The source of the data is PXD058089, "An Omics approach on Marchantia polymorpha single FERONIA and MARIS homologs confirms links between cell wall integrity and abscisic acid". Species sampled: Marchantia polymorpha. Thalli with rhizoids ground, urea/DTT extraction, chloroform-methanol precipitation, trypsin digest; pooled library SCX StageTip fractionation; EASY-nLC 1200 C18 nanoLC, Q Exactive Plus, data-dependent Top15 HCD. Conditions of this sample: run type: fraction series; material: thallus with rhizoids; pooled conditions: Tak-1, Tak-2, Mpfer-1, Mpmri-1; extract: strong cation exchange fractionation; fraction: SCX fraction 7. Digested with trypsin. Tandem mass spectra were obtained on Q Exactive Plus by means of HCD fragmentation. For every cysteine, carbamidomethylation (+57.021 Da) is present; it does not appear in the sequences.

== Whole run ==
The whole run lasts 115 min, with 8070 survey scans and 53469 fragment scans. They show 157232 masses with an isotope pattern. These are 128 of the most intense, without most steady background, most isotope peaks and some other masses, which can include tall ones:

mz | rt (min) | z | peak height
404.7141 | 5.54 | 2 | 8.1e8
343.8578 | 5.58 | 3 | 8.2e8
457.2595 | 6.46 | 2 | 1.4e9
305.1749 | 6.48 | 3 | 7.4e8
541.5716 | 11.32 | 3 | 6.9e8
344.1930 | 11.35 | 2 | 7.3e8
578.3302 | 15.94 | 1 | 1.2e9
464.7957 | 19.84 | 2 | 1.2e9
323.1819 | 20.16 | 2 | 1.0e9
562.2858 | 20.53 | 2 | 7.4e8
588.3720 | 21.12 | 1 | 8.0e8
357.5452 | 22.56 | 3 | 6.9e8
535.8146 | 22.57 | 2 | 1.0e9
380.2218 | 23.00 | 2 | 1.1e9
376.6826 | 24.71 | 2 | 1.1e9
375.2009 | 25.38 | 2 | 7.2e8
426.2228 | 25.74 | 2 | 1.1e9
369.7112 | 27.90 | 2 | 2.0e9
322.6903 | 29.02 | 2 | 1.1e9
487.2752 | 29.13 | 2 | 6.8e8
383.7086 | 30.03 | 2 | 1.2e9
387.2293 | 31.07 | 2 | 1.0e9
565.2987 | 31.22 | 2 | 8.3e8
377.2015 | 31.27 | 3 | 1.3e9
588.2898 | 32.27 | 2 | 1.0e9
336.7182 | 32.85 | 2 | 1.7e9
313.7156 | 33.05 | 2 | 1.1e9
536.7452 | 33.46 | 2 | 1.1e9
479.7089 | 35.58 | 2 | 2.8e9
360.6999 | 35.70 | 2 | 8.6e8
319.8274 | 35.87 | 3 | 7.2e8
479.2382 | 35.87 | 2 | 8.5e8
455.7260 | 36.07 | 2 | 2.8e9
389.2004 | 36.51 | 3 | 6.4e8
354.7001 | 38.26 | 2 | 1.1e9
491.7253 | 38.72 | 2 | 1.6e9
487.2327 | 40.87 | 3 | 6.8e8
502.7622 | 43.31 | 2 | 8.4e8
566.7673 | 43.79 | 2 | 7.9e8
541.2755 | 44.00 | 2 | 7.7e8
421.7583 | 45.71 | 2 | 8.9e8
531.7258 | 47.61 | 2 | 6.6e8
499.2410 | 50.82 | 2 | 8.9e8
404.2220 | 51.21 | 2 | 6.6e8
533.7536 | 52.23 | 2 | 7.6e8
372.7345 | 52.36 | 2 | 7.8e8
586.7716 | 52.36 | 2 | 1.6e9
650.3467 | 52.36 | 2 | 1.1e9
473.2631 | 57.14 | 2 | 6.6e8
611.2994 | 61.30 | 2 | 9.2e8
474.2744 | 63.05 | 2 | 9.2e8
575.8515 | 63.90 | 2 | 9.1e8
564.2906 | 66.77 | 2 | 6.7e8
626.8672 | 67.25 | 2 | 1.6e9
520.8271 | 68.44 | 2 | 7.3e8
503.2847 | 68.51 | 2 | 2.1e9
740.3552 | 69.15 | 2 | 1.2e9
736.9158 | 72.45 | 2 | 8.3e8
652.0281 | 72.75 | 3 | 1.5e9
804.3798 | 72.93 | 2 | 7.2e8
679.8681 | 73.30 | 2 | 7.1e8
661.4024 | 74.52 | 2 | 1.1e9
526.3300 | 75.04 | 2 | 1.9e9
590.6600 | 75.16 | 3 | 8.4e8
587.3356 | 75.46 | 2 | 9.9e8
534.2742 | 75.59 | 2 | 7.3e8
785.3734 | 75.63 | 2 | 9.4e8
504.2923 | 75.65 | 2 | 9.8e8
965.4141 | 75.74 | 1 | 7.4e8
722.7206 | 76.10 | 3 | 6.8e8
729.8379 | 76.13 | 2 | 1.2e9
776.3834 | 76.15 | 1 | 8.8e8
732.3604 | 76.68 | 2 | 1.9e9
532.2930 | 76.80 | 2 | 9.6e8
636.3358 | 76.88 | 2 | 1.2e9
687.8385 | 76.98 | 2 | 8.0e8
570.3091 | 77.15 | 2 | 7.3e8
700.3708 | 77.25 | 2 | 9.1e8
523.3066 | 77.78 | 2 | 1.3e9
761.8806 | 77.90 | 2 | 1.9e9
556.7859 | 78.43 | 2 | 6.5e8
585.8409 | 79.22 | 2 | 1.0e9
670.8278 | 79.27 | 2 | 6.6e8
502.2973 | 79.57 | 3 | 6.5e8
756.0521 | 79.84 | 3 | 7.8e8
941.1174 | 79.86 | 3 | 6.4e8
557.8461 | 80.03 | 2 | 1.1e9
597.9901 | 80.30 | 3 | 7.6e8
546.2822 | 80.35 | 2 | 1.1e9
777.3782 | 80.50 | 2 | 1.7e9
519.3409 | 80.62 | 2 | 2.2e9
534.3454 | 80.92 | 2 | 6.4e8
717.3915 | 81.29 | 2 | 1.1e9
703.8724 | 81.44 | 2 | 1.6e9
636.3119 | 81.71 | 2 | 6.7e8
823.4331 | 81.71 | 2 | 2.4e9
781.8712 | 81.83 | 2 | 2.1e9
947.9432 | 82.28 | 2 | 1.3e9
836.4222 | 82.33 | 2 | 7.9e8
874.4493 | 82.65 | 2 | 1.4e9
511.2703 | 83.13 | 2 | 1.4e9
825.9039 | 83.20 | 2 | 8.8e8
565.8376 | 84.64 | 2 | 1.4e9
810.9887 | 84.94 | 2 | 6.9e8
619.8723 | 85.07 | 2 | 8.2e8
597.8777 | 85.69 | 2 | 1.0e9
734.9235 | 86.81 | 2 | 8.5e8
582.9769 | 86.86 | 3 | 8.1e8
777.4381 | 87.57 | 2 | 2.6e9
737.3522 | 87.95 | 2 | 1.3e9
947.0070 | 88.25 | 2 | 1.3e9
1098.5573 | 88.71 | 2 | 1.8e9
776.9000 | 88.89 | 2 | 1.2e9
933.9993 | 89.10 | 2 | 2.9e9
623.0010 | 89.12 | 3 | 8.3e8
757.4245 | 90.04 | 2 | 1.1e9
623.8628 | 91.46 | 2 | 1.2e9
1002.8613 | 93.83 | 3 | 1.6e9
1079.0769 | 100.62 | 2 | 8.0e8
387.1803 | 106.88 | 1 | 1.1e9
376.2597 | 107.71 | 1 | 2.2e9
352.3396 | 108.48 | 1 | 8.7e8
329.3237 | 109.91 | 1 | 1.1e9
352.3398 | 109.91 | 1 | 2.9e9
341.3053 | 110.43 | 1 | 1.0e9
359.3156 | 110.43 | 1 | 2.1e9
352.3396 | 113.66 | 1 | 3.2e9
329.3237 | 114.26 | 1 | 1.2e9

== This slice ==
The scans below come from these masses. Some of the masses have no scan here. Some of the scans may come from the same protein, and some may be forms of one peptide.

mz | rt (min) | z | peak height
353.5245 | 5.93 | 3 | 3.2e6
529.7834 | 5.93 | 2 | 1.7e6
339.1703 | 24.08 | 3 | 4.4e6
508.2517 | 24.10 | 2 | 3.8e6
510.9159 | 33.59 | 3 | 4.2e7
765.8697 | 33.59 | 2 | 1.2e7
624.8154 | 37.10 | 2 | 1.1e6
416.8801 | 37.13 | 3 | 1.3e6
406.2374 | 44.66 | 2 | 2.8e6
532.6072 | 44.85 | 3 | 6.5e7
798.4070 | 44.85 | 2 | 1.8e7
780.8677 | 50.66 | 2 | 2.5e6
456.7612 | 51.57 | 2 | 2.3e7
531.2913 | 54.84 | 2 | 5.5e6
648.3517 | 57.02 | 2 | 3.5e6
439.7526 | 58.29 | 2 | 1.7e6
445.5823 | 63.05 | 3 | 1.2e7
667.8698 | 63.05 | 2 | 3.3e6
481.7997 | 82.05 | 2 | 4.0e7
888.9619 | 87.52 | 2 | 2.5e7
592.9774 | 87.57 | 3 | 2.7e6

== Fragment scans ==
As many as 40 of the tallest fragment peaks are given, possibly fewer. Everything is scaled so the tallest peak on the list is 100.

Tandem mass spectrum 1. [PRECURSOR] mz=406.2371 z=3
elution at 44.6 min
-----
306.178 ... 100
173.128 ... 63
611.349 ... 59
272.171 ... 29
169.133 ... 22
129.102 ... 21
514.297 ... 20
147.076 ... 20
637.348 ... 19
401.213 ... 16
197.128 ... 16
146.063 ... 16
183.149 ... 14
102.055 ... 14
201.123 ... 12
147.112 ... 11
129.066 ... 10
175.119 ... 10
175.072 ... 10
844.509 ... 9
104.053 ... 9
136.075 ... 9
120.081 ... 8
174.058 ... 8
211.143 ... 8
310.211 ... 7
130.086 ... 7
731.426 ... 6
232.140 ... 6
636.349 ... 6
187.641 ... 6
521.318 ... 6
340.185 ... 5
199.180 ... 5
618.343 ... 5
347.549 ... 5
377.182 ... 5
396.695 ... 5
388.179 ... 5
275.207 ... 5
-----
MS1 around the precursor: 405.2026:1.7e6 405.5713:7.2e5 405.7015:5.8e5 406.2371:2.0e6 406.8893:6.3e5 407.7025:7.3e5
Call: SSPVLIEDVKK as its M+2 isotope [0.90]
Protein: MACPF domain-containing protein (Mp_5g18270, A0AAF6BJP1)
Peak labels: 102.055 -> immonium E; 129.102 -> y1-H2O; 130.086 -> y1-NH3; 147.076 -> a2; 147.112 -> y1; 175.072 -> b2; 187.641 -> y3^2; 275.207 -> y2; 347.549 -> y9^3; 618.343 -> y5; 731.426 -> y6; 844.509 -> y7

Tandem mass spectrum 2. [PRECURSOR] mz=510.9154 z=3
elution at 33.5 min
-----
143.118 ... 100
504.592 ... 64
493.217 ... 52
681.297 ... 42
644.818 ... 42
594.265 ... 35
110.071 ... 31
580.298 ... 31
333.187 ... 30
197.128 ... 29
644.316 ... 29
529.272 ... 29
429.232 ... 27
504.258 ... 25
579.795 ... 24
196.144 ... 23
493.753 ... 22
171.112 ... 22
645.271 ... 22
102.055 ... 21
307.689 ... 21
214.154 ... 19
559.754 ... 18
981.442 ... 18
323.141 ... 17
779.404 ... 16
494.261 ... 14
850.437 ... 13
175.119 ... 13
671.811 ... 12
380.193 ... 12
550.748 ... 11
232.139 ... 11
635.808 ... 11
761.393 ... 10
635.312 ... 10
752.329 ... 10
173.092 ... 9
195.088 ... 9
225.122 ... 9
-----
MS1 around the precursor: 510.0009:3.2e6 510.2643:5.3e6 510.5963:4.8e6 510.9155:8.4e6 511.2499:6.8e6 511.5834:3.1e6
Call: GIEIHGTAASTCTGR [0.99]
Protein: glutathione transferase (AXG93_412s1020, A0A176VP93)
Peak labels: 102.055 -> immonium E; 110.071 -> immonium H; 143.118 -> a2; 171.112 -> b2; 173.092 -> TA internal; 175.119 -> y1; 195.088 -> HG internal; 232.139 -> y2; 333.187 -> y3; 380.193 -> EIH internal; 493.217 -> y4; 550.748 -> y11-H2O^2; 559.754 -> y11^2; 594.265 -> y5; 671.811 -> y13-H2O^2; 681.297 -> y6; 752.329 -> y7; 761.393 -> b8-H2O; 779.404 -> b8; 850.437 -> b9; 981.442 -> y10

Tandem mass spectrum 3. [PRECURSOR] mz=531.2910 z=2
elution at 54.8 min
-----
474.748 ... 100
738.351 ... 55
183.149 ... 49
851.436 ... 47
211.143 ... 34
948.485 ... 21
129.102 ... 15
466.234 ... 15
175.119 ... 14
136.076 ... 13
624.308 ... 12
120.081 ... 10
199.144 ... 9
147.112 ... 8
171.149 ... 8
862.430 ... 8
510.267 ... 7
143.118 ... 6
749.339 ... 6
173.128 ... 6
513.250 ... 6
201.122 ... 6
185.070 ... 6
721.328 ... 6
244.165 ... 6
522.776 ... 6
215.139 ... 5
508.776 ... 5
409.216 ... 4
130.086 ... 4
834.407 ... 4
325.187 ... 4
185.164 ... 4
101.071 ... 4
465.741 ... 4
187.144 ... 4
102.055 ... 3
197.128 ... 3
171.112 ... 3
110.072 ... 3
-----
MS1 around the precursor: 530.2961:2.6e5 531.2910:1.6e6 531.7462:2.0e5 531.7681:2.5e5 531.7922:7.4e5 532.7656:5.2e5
Call: LPLNNTFSR [0.99]
Protein: Plastid lipid-associated protein/fibrillin conserved domain-containing protein (AXG93_4368s1520, A0A176VZP0)
Peak labels: 120.081 -> immonium F; 175.119 -> y1; 183.149 -> a2; 211.143 -> b2; 325.187 -> PLN internal; 409.216 -> y3; 465.741 -> y8-H2O^2; 466.234 -> y8-NH3^2; 474.748 -> y8^2; 510.267 -> y4; 522.776 -> precursor-NH3^2; 624.308 -> y5; 721.328 -> y6-NH3; 738.351 -> y6; 834.407 -> y7-NH3; 851.436 -> y7; 948.485 -> y8

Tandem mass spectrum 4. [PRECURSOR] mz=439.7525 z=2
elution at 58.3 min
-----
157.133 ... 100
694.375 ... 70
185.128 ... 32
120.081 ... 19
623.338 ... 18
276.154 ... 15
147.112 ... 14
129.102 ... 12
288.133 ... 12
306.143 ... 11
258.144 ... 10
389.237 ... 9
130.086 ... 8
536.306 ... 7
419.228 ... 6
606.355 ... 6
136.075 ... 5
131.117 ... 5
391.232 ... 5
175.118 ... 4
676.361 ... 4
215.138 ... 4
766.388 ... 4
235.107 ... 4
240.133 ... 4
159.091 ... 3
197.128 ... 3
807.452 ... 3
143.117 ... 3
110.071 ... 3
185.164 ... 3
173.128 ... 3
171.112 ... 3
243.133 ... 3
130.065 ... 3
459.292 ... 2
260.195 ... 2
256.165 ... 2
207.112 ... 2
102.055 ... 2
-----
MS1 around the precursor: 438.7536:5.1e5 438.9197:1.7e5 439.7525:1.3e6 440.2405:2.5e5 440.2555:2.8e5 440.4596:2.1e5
Call: ALASFIEK [0.99]
Protein: MACPF domain-containing protein (Mp_5g18270, A0AAF6BJP1)
Peak labels: 102.055 -> immonium E; 120.081 -> immonium F; 129.102 -> y1-H2O; 130.086 -> y1-NH3; 147.112 -> y1; 157.133 -> a2; 185.128 -> b2; 207.112 -> SF-CO internal; 215.138 -> IE-CO internal; 235.107 -> SF internal; 243.133 -> IE internal; 256.165 -> b3; 258.144 -> y2-H2O; 276.154 -> y2; 288.133 -> ASF-H2O internal; 306.143 -> ASF internal; 389.237 -> y3; 419.228 -> LASF internal; 536.306 -> y4; 623.338 -> y5; 676.361 -> y6-H2O; 694.375 -> y6; 807.452 -> y7

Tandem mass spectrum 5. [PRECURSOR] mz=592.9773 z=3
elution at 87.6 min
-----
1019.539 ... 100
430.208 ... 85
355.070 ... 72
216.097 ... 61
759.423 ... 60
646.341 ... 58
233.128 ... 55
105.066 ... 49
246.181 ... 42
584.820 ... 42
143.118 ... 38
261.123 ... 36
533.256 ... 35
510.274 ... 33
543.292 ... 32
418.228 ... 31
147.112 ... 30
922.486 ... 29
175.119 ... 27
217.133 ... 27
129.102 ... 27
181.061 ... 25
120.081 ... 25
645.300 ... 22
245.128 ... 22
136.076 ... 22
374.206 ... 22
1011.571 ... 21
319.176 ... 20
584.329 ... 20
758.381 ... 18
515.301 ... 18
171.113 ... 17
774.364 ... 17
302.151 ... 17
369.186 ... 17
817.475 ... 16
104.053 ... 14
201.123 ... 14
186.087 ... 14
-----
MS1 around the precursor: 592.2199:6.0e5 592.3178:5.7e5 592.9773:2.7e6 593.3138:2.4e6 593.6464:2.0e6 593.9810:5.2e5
Call: SQPFGQIPYIIDGDVK [0.99]
Protein: glutathione transferase (AXG93_412s1020, A0A176VP93)
Peak labels: 120.081 -> immonium F; 129.102 -> y1-H2O; 136.076 -> immonium Y; 147.112 -> y1; 186.087 -> GQ internal; 216.097 -> b2; 217.133 -> PF-CO internal; 233.128 -> PY-CO internal; 245.128 -> PF internal; 246.181 -> y2; 261.123 -> PY internal; 302.151 -> PFG internal; 374.206 -> IPY internal; 418.228 -> y4; 430.208 -> QPFG internal; 510.274 -> y9^2; 533.256 -> y5; 543.292 -> PFGQI internal; 645.300 -> b6; 646.341 -> y6; 758.381 -> b7; 759.423 -> y7; 922.486 -> y8; 1019.539 -> y9

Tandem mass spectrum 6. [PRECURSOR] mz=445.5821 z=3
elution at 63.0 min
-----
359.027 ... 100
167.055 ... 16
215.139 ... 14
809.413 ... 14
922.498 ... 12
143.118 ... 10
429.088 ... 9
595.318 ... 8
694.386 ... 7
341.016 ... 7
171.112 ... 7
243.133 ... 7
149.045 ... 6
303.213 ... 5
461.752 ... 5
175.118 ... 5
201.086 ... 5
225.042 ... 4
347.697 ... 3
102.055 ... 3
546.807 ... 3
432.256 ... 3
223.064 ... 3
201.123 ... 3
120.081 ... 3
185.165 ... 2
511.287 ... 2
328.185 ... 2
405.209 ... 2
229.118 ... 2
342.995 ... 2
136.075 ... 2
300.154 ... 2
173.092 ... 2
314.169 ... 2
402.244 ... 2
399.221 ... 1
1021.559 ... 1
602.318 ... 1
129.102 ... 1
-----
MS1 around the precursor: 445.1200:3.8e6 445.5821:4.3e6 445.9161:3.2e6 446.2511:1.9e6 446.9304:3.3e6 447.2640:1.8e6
Call: LEAVLDVYEKR [0.99]
Protein: glutathione transferase (AXG93_412s1020, A0A176VP93)
Peak labels: 102.055 -> immonium E; 136.075 -> immonium Y; 175.118 -> y1; 215.139 -> a2; 243.133 -> b2; 300.154 -> EAV internal; 303.213 -> y2; 314.169 -> b3; 328.185 -> VLD internal; 347.697 -> y5^2; 399.221 -> AVLD internal; 405.209 -> y6^2; 432.256 -> y3; 461.752 -> y7^2; 511.287 -> y8^2; 546.807 -> y9^2; 595.318 -> y4; 602.318 -> y10-H2O^2; 694.386 -> y5; 809.413 -> y6; 922.498 -> y7; 1021.559 -> y8

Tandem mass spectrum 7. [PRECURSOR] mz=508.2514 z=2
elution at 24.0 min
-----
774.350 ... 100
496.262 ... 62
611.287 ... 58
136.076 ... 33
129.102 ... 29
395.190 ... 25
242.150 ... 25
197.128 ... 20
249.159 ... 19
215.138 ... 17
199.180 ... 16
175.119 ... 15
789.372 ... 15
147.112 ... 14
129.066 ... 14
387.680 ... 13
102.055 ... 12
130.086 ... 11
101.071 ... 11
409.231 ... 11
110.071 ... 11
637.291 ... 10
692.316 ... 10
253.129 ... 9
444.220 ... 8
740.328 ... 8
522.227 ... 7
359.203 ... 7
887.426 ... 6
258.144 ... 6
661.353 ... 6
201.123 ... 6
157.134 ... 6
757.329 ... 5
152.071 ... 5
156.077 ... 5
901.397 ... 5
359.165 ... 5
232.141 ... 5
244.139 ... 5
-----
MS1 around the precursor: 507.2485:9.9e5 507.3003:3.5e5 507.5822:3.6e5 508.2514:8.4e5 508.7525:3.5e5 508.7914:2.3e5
Call: GAIYDSRPH [0.99]
Protein: glutathione transferase (AXG93_412s1020, A0A176VP93)
Peak labels: 101.071 -> a2; 110.071 -> immonium H; 129.066 -> b2; 136.076 -> immonium Y; 156.077 -> y1; 242.150 -> b3; 244.139 -> SR internal; 253.129 -> y2; 359.165 -> DSR internal; 387.680 -> y6^2; 409.231 -> y3; 444.220 -> y7^2; 496.262 -> y4; 522.227 -> YDSR internal; 611.287 -> y5; 757.329 -> y6-NH3; 774.350 -> y6; 887.426 -> y7

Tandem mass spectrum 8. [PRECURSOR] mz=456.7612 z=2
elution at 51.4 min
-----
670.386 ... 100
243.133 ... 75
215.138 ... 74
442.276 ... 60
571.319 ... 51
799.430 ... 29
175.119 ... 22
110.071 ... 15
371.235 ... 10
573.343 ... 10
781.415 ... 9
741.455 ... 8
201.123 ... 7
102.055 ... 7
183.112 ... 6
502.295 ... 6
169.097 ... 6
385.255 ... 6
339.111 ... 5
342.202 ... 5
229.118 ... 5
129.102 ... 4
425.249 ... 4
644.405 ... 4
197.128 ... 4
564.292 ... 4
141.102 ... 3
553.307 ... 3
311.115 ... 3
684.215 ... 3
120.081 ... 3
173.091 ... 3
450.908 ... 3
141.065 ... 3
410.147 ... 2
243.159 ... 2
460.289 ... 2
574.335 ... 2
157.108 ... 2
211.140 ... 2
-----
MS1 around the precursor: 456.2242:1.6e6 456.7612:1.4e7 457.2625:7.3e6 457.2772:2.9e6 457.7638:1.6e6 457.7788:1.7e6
Call: LEVEGPLR [0.99]
Protein: Plastid lipid-associated protein/fibrillin conserved domain-containing protein (AXG93_4368s1520, A0A176VZP0)
Peak labels: 102.055 -> immonium E; 157.108 -> y1-H2O; 175.119 -> y1; 201.123 -> EV-CO internal; 215.138 -> a2; 229.118 -> EV internal; 243.133 -> b2; 342.202 -> b3; 385.255 -> y3; 425.249 -> y4-NH3; 442.276 -> y4; 553.307 -> y5-H2O; 571.319 -> y5; 670.386 -> y6; 781.415 -> y7-H2O; 799.430 -> y7

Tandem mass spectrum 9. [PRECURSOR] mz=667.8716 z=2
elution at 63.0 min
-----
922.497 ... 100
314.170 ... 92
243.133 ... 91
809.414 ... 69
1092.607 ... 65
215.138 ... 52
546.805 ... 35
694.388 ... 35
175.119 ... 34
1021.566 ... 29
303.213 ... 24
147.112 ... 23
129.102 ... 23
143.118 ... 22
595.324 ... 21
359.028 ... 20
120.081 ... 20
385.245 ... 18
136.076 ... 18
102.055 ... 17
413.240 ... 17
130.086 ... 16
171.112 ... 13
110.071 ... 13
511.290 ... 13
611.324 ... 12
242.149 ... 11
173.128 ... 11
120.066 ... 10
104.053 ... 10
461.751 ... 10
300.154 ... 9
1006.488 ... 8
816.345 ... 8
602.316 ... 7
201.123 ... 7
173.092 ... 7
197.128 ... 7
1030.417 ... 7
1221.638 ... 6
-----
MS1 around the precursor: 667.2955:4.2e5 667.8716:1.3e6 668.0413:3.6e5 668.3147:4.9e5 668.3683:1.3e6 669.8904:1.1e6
The same neutral mass as scan 6, at another charge and at about the same time. The peaks in common include scan 6's y4, y5, y6, y7, y7^2, y8, y8^2 and y9^2.
Call: LEAVLDVYEKR [0.99]
Protein: glutathione transferase (AXG93_412s1020, A0A176VP93)
Peak labels: 102.055 -> immonium E; 136.076 -> immonium Y; 143.118 -> AV-CO internal; 171.112 -> AV internal; 175.119 -> y1; 215.138 -> a2; 243.133 -> b2; 300.154 -> EAV internal; 303.213 -> y2; 314.170 -> b3; 385.245 -> a4; 413.240 -> b4; 461.751 -> y7^2; 511.290 -> y8^2; 546.805 -> y9^2; 595.324 -> y4; 602.316 -> y10-H2O^2; 611.324 -> y10^2; 694.388 -> y5; 809.414 -> y6; 922.497 -> y7; 1021.566 -> y8; 1092.607 -> y9; 1221.638 -> y10

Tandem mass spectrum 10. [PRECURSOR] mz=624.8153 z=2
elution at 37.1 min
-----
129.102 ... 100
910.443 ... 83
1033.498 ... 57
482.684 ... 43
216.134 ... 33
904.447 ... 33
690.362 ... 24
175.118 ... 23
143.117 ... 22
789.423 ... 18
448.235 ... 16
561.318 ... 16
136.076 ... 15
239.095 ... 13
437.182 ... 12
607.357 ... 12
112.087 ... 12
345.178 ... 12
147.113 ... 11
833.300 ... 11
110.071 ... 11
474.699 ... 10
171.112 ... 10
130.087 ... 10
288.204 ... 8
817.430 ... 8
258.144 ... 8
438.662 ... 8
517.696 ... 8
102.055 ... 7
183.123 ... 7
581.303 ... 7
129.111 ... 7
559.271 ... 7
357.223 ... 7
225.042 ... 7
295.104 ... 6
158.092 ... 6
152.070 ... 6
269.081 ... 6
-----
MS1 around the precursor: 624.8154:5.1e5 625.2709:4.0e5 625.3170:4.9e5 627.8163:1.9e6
Call: SKEDVEIICR [0.99]
Protein: MACPF domain-containing protein (Mp_5g18270, A0AAF6BJP1)
Peak labels: 102.055 -> immonium E; 112.087 -> immonium R-NH3; 158.092 -> y1-NH3; 175.118 -> y1; 216.134 -> b2; 345.178 -> b3; 448.235 -> y3; 559.271 -> b5; 561.318 -> y4; 581.303 -> y9^2; 690.362 -> y5; 789.423 -> y6; 904.447 -> y7; 1033.498 -> y8

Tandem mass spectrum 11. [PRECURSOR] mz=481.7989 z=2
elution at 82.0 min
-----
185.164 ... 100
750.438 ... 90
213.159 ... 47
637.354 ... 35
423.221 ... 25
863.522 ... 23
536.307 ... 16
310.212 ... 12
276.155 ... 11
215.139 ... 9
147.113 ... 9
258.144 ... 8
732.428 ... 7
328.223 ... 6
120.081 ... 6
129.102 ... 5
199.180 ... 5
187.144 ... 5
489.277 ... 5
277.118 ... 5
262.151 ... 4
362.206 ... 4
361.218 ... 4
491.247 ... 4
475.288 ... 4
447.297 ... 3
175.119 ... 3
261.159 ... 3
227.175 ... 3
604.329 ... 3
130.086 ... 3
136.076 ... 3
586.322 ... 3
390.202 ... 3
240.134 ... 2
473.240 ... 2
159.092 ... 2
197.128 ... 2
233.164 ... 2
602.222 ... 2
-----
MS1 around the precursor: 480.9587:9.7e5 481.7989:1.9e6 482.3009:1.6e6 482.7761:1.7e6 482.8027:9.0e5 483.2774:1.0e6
Call: VLLTLFEK [0.95]
Protein: glutathione transferase (AXG93_412s1020, A0A176VP93)
Peak labels: 120.081 -> immonium F; 129.102 -> y1-H2O; 130.086 -> y1-NH3; 147.113 -> y1; 185.164 -> a2; 187.144 -> LT-CO internal; 197.128 -> LT-H2O internal; 199.180 -> LL-CO internal; 213.159 -> b2; 215.139 -> LT internal; 227.175 -> LL internal; 233.164 -> LF-CO internal; 258.144 -> y2-H2O; 261.159 -> LF internal; 276.155 -> y2; 277.118 -> FE internal; 310.212 -> LLT-H2O internal; 328.223 -> LLT internal; 362.206 -> TLF internal; 390.202 -> LFE internal; 423.221 -> y3; 475.288 -> LTLF internal; 491.247 -> TLFE internal; 536.307 -> y4; 637.354 -> y5; 732.428 -> y6-H2O; 750.438 -> y6; 863.522 -> y7

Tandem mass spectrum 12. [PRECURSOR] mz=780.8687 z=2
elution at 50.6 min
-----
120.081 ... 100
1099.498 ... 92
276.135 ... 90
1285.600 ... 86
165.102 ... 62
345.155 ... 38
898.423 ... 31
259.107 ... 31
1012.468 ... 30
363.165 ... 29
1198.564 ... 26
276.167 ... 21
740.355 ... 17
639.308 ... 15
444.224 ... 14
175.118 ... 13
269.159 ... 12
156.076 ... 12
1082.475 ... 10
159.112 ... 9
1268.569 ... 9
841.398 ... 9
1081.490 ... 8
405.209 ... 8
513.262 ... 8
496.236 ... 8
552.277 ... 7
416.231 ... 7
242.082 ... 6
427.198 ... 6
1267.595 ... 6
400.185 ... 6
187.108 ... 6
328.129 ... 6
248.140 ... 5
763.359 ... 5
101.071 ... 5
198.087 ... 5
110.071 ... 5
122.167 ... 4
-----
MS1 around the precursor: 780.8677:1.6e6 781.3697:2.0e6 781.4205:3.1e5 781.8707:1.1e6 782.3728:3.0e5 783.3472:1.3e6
Call: FQSVSNGTTSFETR [0.99]
Protein: MACPF domain-containing protein (Mp_5g18270, A0AAF6BJP1)
Peak labels: 101.071 -> immonium Q; 120.081 -> immonium F; 159.112 -> SV-CO internal; 175.118 -> y1; 187.108 -> SV internal; 248.140 -> a2; 259.107 -> b2-NH3; 276.135 -> b2; 276.167 -> y2; 345.155 -> b3-H2O; 363.165 -> b3; 405.209 -> y3; 444.224 -> b4-H2O; 552.277 -> y4; 639.308 -> y5; 740.355 -> y6; 841.398 -> y7; 898.423 -> y8; 1012.468 -> y9; 1081.490 -> y10-H2O; 1082.475 -> y10-NH3; 1099.498 -> y10; 1198.564 -> y11; 1267.595 -> y12-H2O; 1268.569 -> y12-NH3; 1285.600 -> y12

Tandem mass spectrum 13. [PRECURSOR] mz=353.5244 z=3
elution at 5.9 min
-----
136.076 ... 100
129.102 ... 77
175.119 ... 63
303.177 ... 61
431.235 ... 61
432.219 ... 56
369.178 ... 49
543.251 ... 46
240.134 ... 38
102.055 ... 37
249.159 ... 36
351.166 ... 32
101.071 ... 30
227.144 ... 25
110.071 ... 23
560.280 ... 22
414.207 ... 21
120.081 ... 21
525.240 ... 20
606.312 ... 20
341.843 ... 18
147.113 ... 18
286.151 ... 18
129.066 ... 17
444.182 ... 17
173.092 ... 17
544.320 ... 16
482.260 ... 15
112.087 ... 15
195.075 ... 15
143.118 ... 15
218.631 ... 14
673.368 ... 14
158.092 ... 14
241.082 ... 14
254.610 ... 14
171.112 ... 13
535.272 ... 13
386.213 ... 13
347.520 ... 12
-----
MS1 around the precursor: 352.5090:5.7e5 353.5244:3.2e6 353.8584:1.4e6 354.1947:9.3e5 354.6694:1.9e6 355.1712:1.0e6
Call: QKELQEQR [0.98]
Protein: Inorganic phosphate transporter (AXG93_2318s1140, A0A176VNY5)
Peak labels: 101.071 -> a1; 102.055 -> immonium E; 112.087 -> immonium R-NH3; 120.081 -> b2-H2O^2; 158.092 -> y1-NH3; 175.119 -> y1; 240.134 -> b2-NH3; 286.151 -> y2-NH3; 303.177 -> y2; 347.520 -> precursor-H2O^3; 369.178 -> b3-NH3; 414.207 -> y3-H2O; 432.219 -> y3; 482.260 -> b4-NH3; 543.251 -> y4-NH3; 560.280 -> y4; 673.368 -> y5

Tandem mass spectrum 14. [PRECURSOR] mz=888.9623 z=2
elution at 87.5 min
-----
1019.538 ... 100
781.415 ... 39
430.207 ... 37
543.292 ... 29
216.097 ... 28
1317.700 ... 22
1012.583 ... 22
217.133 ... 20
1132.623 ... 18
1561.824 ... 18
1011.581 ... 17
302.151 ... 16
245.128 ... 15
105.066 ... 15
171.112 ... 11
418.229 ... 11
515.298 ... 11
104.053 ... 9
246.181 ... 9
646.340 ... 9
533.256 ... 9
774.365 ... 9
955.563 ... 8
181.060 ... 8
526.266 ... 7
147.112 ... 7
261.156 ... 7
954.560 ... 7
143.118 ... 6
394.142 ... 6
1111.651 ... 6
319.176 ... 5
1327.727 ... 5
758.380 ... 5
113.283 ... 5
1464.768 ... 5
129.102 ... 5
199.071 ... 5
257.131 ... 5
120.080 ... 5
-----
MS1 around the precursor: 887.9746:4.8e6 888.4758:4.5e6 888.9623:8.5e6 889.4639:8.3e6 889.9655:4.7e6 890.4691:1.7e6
The same neutral mass as scan 5, at another charge and at about the same time. Recurring here: that scan's b2, b7, y1, y2, y4, y5, y6 and y9.
Call: SQPFGQIPYIIDGDVK [0.99]
Protein: glutathione transferase (AXG93_412s1020, A0A176VP93)
Peak labels: 120.080 -> immonium F; 129.102 -> y1-H2O; 147.112 -> y1; 199.071 -> b2-NH3; 216.097 -> b2; 217.133 -> PF-CO internal; 245.128 -> PF internal; 246.181 -> y2; 302.151 -> PFG internal; 418.229 -> y4; 430.207 -> QPFG internal; 533.256 -> y5; 543.292 -> PFGQI internal; 646.340 -> y6; 758.380 -> b7; 781.415 -> y14^2; 1019.538 -> y9; 1132.623 -> y10; 1317.700 -> y12; 1464.768 -> y13; 1561.824 -> y14

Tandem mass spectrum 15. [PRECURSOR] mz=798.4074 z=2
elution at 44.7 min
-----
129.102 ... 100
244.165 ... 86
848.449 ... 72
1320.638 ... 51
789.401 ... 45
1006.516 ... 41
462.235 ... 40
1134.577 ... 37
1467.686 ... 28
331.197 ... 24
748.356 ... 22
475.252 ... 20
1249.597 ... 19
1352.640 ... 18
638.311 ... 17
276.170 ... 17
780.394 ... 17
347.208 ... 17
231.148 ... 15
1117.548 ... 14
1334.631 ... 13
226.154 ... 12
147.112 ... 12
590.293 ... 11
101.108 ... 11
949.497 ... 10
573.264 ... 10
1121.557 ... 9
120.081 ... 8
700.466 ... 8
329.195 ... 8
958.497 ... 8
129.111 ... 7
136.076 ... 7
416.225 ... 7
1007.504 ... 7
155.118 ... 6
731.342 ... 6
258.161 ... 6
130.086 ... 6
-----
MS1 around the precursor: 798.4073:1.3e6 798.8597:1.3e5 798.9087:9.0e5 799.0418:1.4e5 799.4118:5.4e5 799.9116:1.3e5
Call: KFADQGTPLYGSSPK [0.99]
Protein: glutathione transferase (AXG93_412s1020, A0A176VP93)
Peak labels: 101.108 -> a1; 120.081 -> immonium F; 129.102 -> y1-H2O; 130.086 -> y1-NH3; 136.076 -> immonium Y; 147.112 -> y1; 226.154 -> y2-H2O; 244.165 -> y2; 258.161 -> b2-H2O; 276.170 -> b2; 329.195 -> b3-H2O; 331.197 -> y3; 347.208 -> b3; 462.235 -> b4; 475.252 -> y5; 573.264 -> b5-NH3; 590.293 -> b5; 638.311 -> y6; 731.342 -> b7-NH3; 748.356 -> b7; 789.401 -> precursor-H2O^2; 848.449 -> y8; 949.497 -> y9; 958.497 -> b9; 1006.516 -> y10; 1117.548 -> y11-NH3; 1121.557 -> b10; 1134.577 -> y11; 1249.597 -> y12; 1320.638 -> y13; 1334.631 -> b13-H2O; 1352.640 -> b13

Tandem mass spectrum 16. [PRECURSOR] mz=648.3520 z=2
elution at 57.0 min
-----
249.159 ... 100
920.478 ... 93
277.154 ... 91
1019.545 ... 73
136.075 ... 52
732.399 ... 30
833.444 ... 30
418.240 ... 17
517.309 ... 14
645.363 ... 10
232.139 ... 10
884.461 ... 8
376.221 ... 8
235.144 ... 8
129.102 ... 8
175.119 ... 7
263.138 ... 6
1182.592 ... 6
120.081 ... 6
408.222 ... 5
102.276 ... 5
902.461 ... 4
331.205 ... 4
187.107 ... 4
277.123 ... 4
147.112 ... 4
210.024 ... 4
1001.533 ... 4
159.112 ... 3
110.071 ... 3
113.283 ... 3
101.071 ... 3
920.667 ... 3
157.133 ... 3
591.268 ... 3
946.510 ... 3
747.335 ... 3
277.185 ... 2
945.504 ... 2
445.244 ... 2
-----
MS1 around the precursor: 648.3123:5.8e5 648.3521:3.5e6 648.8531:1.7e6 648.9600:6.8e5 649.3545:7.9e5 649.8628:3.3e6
Call: LYVSTSQVSVGR [0.99]
Protein: MACPF domain-containing protein (Mp_5g18270, A0AAF6BJP1)
Peak labels: 101.071 -> immonium Q; 136.075 -> immonium Y; 159.112 -> VS-CO internal; 175.119 -> y1; 187.107 -> VS internal; 232.139 -> y2; 235.144 -> YV-CO internal; 249.159 -> a2; 263.138 -> YV internal; 277.154 -> b2; 331.205 -> y3; 376.221 -> b3; 408.222 -> y8-H2O^2; 418.240 -> y4; 445.244 -> b4-H2O; 517.309 -> y5; 645.363 -> y6; 732.399 -> y7; 833.444 -> y8; 902.461 -> y9-H2O; 920.478 -> y9; 1001.533 -> y10-H2O; 1019.545 -> y10

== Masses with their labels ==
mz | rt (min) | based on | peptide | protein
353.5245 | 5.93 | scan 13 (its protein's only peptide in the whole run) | QKELQEQR | Inorganic phosphate transporter (A0A176VNY5) (rests on one peptide)
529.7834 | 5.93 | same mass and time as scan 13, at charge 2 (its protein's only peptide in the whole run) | QKELQEQR | Inorganic phosphate transporter (A0A176VNY5) (rests on one peptide)
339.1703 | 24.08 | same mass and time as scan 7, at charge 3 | GAIYDSRPH | glutathione transferase (A0A176VP93)
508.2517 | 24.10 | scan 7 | GAIYDSRPH | glutathione transferase (A0A176VP93)
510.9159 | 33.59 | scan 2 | GIEIHGTAASTCTGR | glutathione transferase (A0A176VP93)
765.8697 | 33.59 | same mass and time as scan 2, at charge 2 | GIEIHGTAASTCTGR | glutathione transferase (A0A176VP93)
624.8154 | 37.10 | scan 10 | SKEDVEIICR | MACPF domain-containing protein (A0AAF6BJP1)
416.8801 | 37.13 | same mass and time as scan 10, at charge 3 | SKEDVEIICR | MACPF domain-containing protein (A0AAF6BJP1)
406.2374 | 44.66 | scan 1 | SSPVLIEDVKK as its M+2 isotope | MACPF domain-containing protein (A0AAF6BJP1)
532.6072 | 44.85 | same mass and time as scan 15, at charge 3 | KFADQGTPLYGSSPK | glutathione transferase (A0A176VP93)
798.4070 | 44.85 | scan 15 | KFADQGTPLYGSSPK | glutathione transferase (A0A176VP93)
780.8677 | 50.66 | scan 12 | FQSVSNGTTSFETR | MACPF domain-containing protein (A0AAF6BJP1)
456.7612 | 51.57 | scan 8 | LEVEGPLR | Plastid lipid-associated protein/fibrillin conserved domain-containing protein (A0A176VZP0)
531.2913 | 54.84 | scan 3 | LPLNNTFSR | Plastid lipid-associated protein/fibrillin conserved domain-containing protein (A0A176VZP0)
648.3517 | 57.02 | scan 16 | LYVSTSQVSVGR | MACPF domain-containing protein (A0AAF6BJP1)
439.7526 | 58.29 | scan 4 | ALASFIEK | MACPF domain-containing protein (A0AAF6BJP1)
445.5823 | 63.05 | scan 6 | LEAVLDVYEKR | glutathione transferase (A0A176VP93)
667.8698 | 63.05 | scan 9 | LEAVLDVYEKR | glutathione transferase (A0A176VP93)
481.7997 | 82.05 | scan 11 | VLLTLFEK | glutathione transferase (A0A176VP93)
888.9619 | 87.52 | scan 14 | SQPFGQIPYIIDGDVK | glutathione transferase (A0A176VP93)
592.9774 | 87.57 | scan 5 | SQPFGQIPYIIDGDVK | glutathione transferase (A0A176VP93)

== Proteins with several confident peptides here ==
- Scans 1, 4, 10, 12 and 16: 5 peptides of MACPF domain-containing protein (Mp_5g18270, A0AAF6BJP1). These scans cover residues 157-167, 177-184, 228-241, 275-284 and 387-398 of its 633 residues.
- Scans 2, 5, 6, 7, 9, 11, 14 and 15: 6 peptides of glutathione transferase (AXG93_412s1020, A0A176VP93). These scans cover residues 2-24, 49-64, 78-92, 141-151 and 184-192 of its 217 residues.
- Scans 3 and 8: 2 peptides of Plastid lipid-associated protein/fibrillin conserved domain-containing protein (AXG93_4368s1520, A0A176VZP0). These scans cover residues 207-214 and 266-274 of its 315 residues.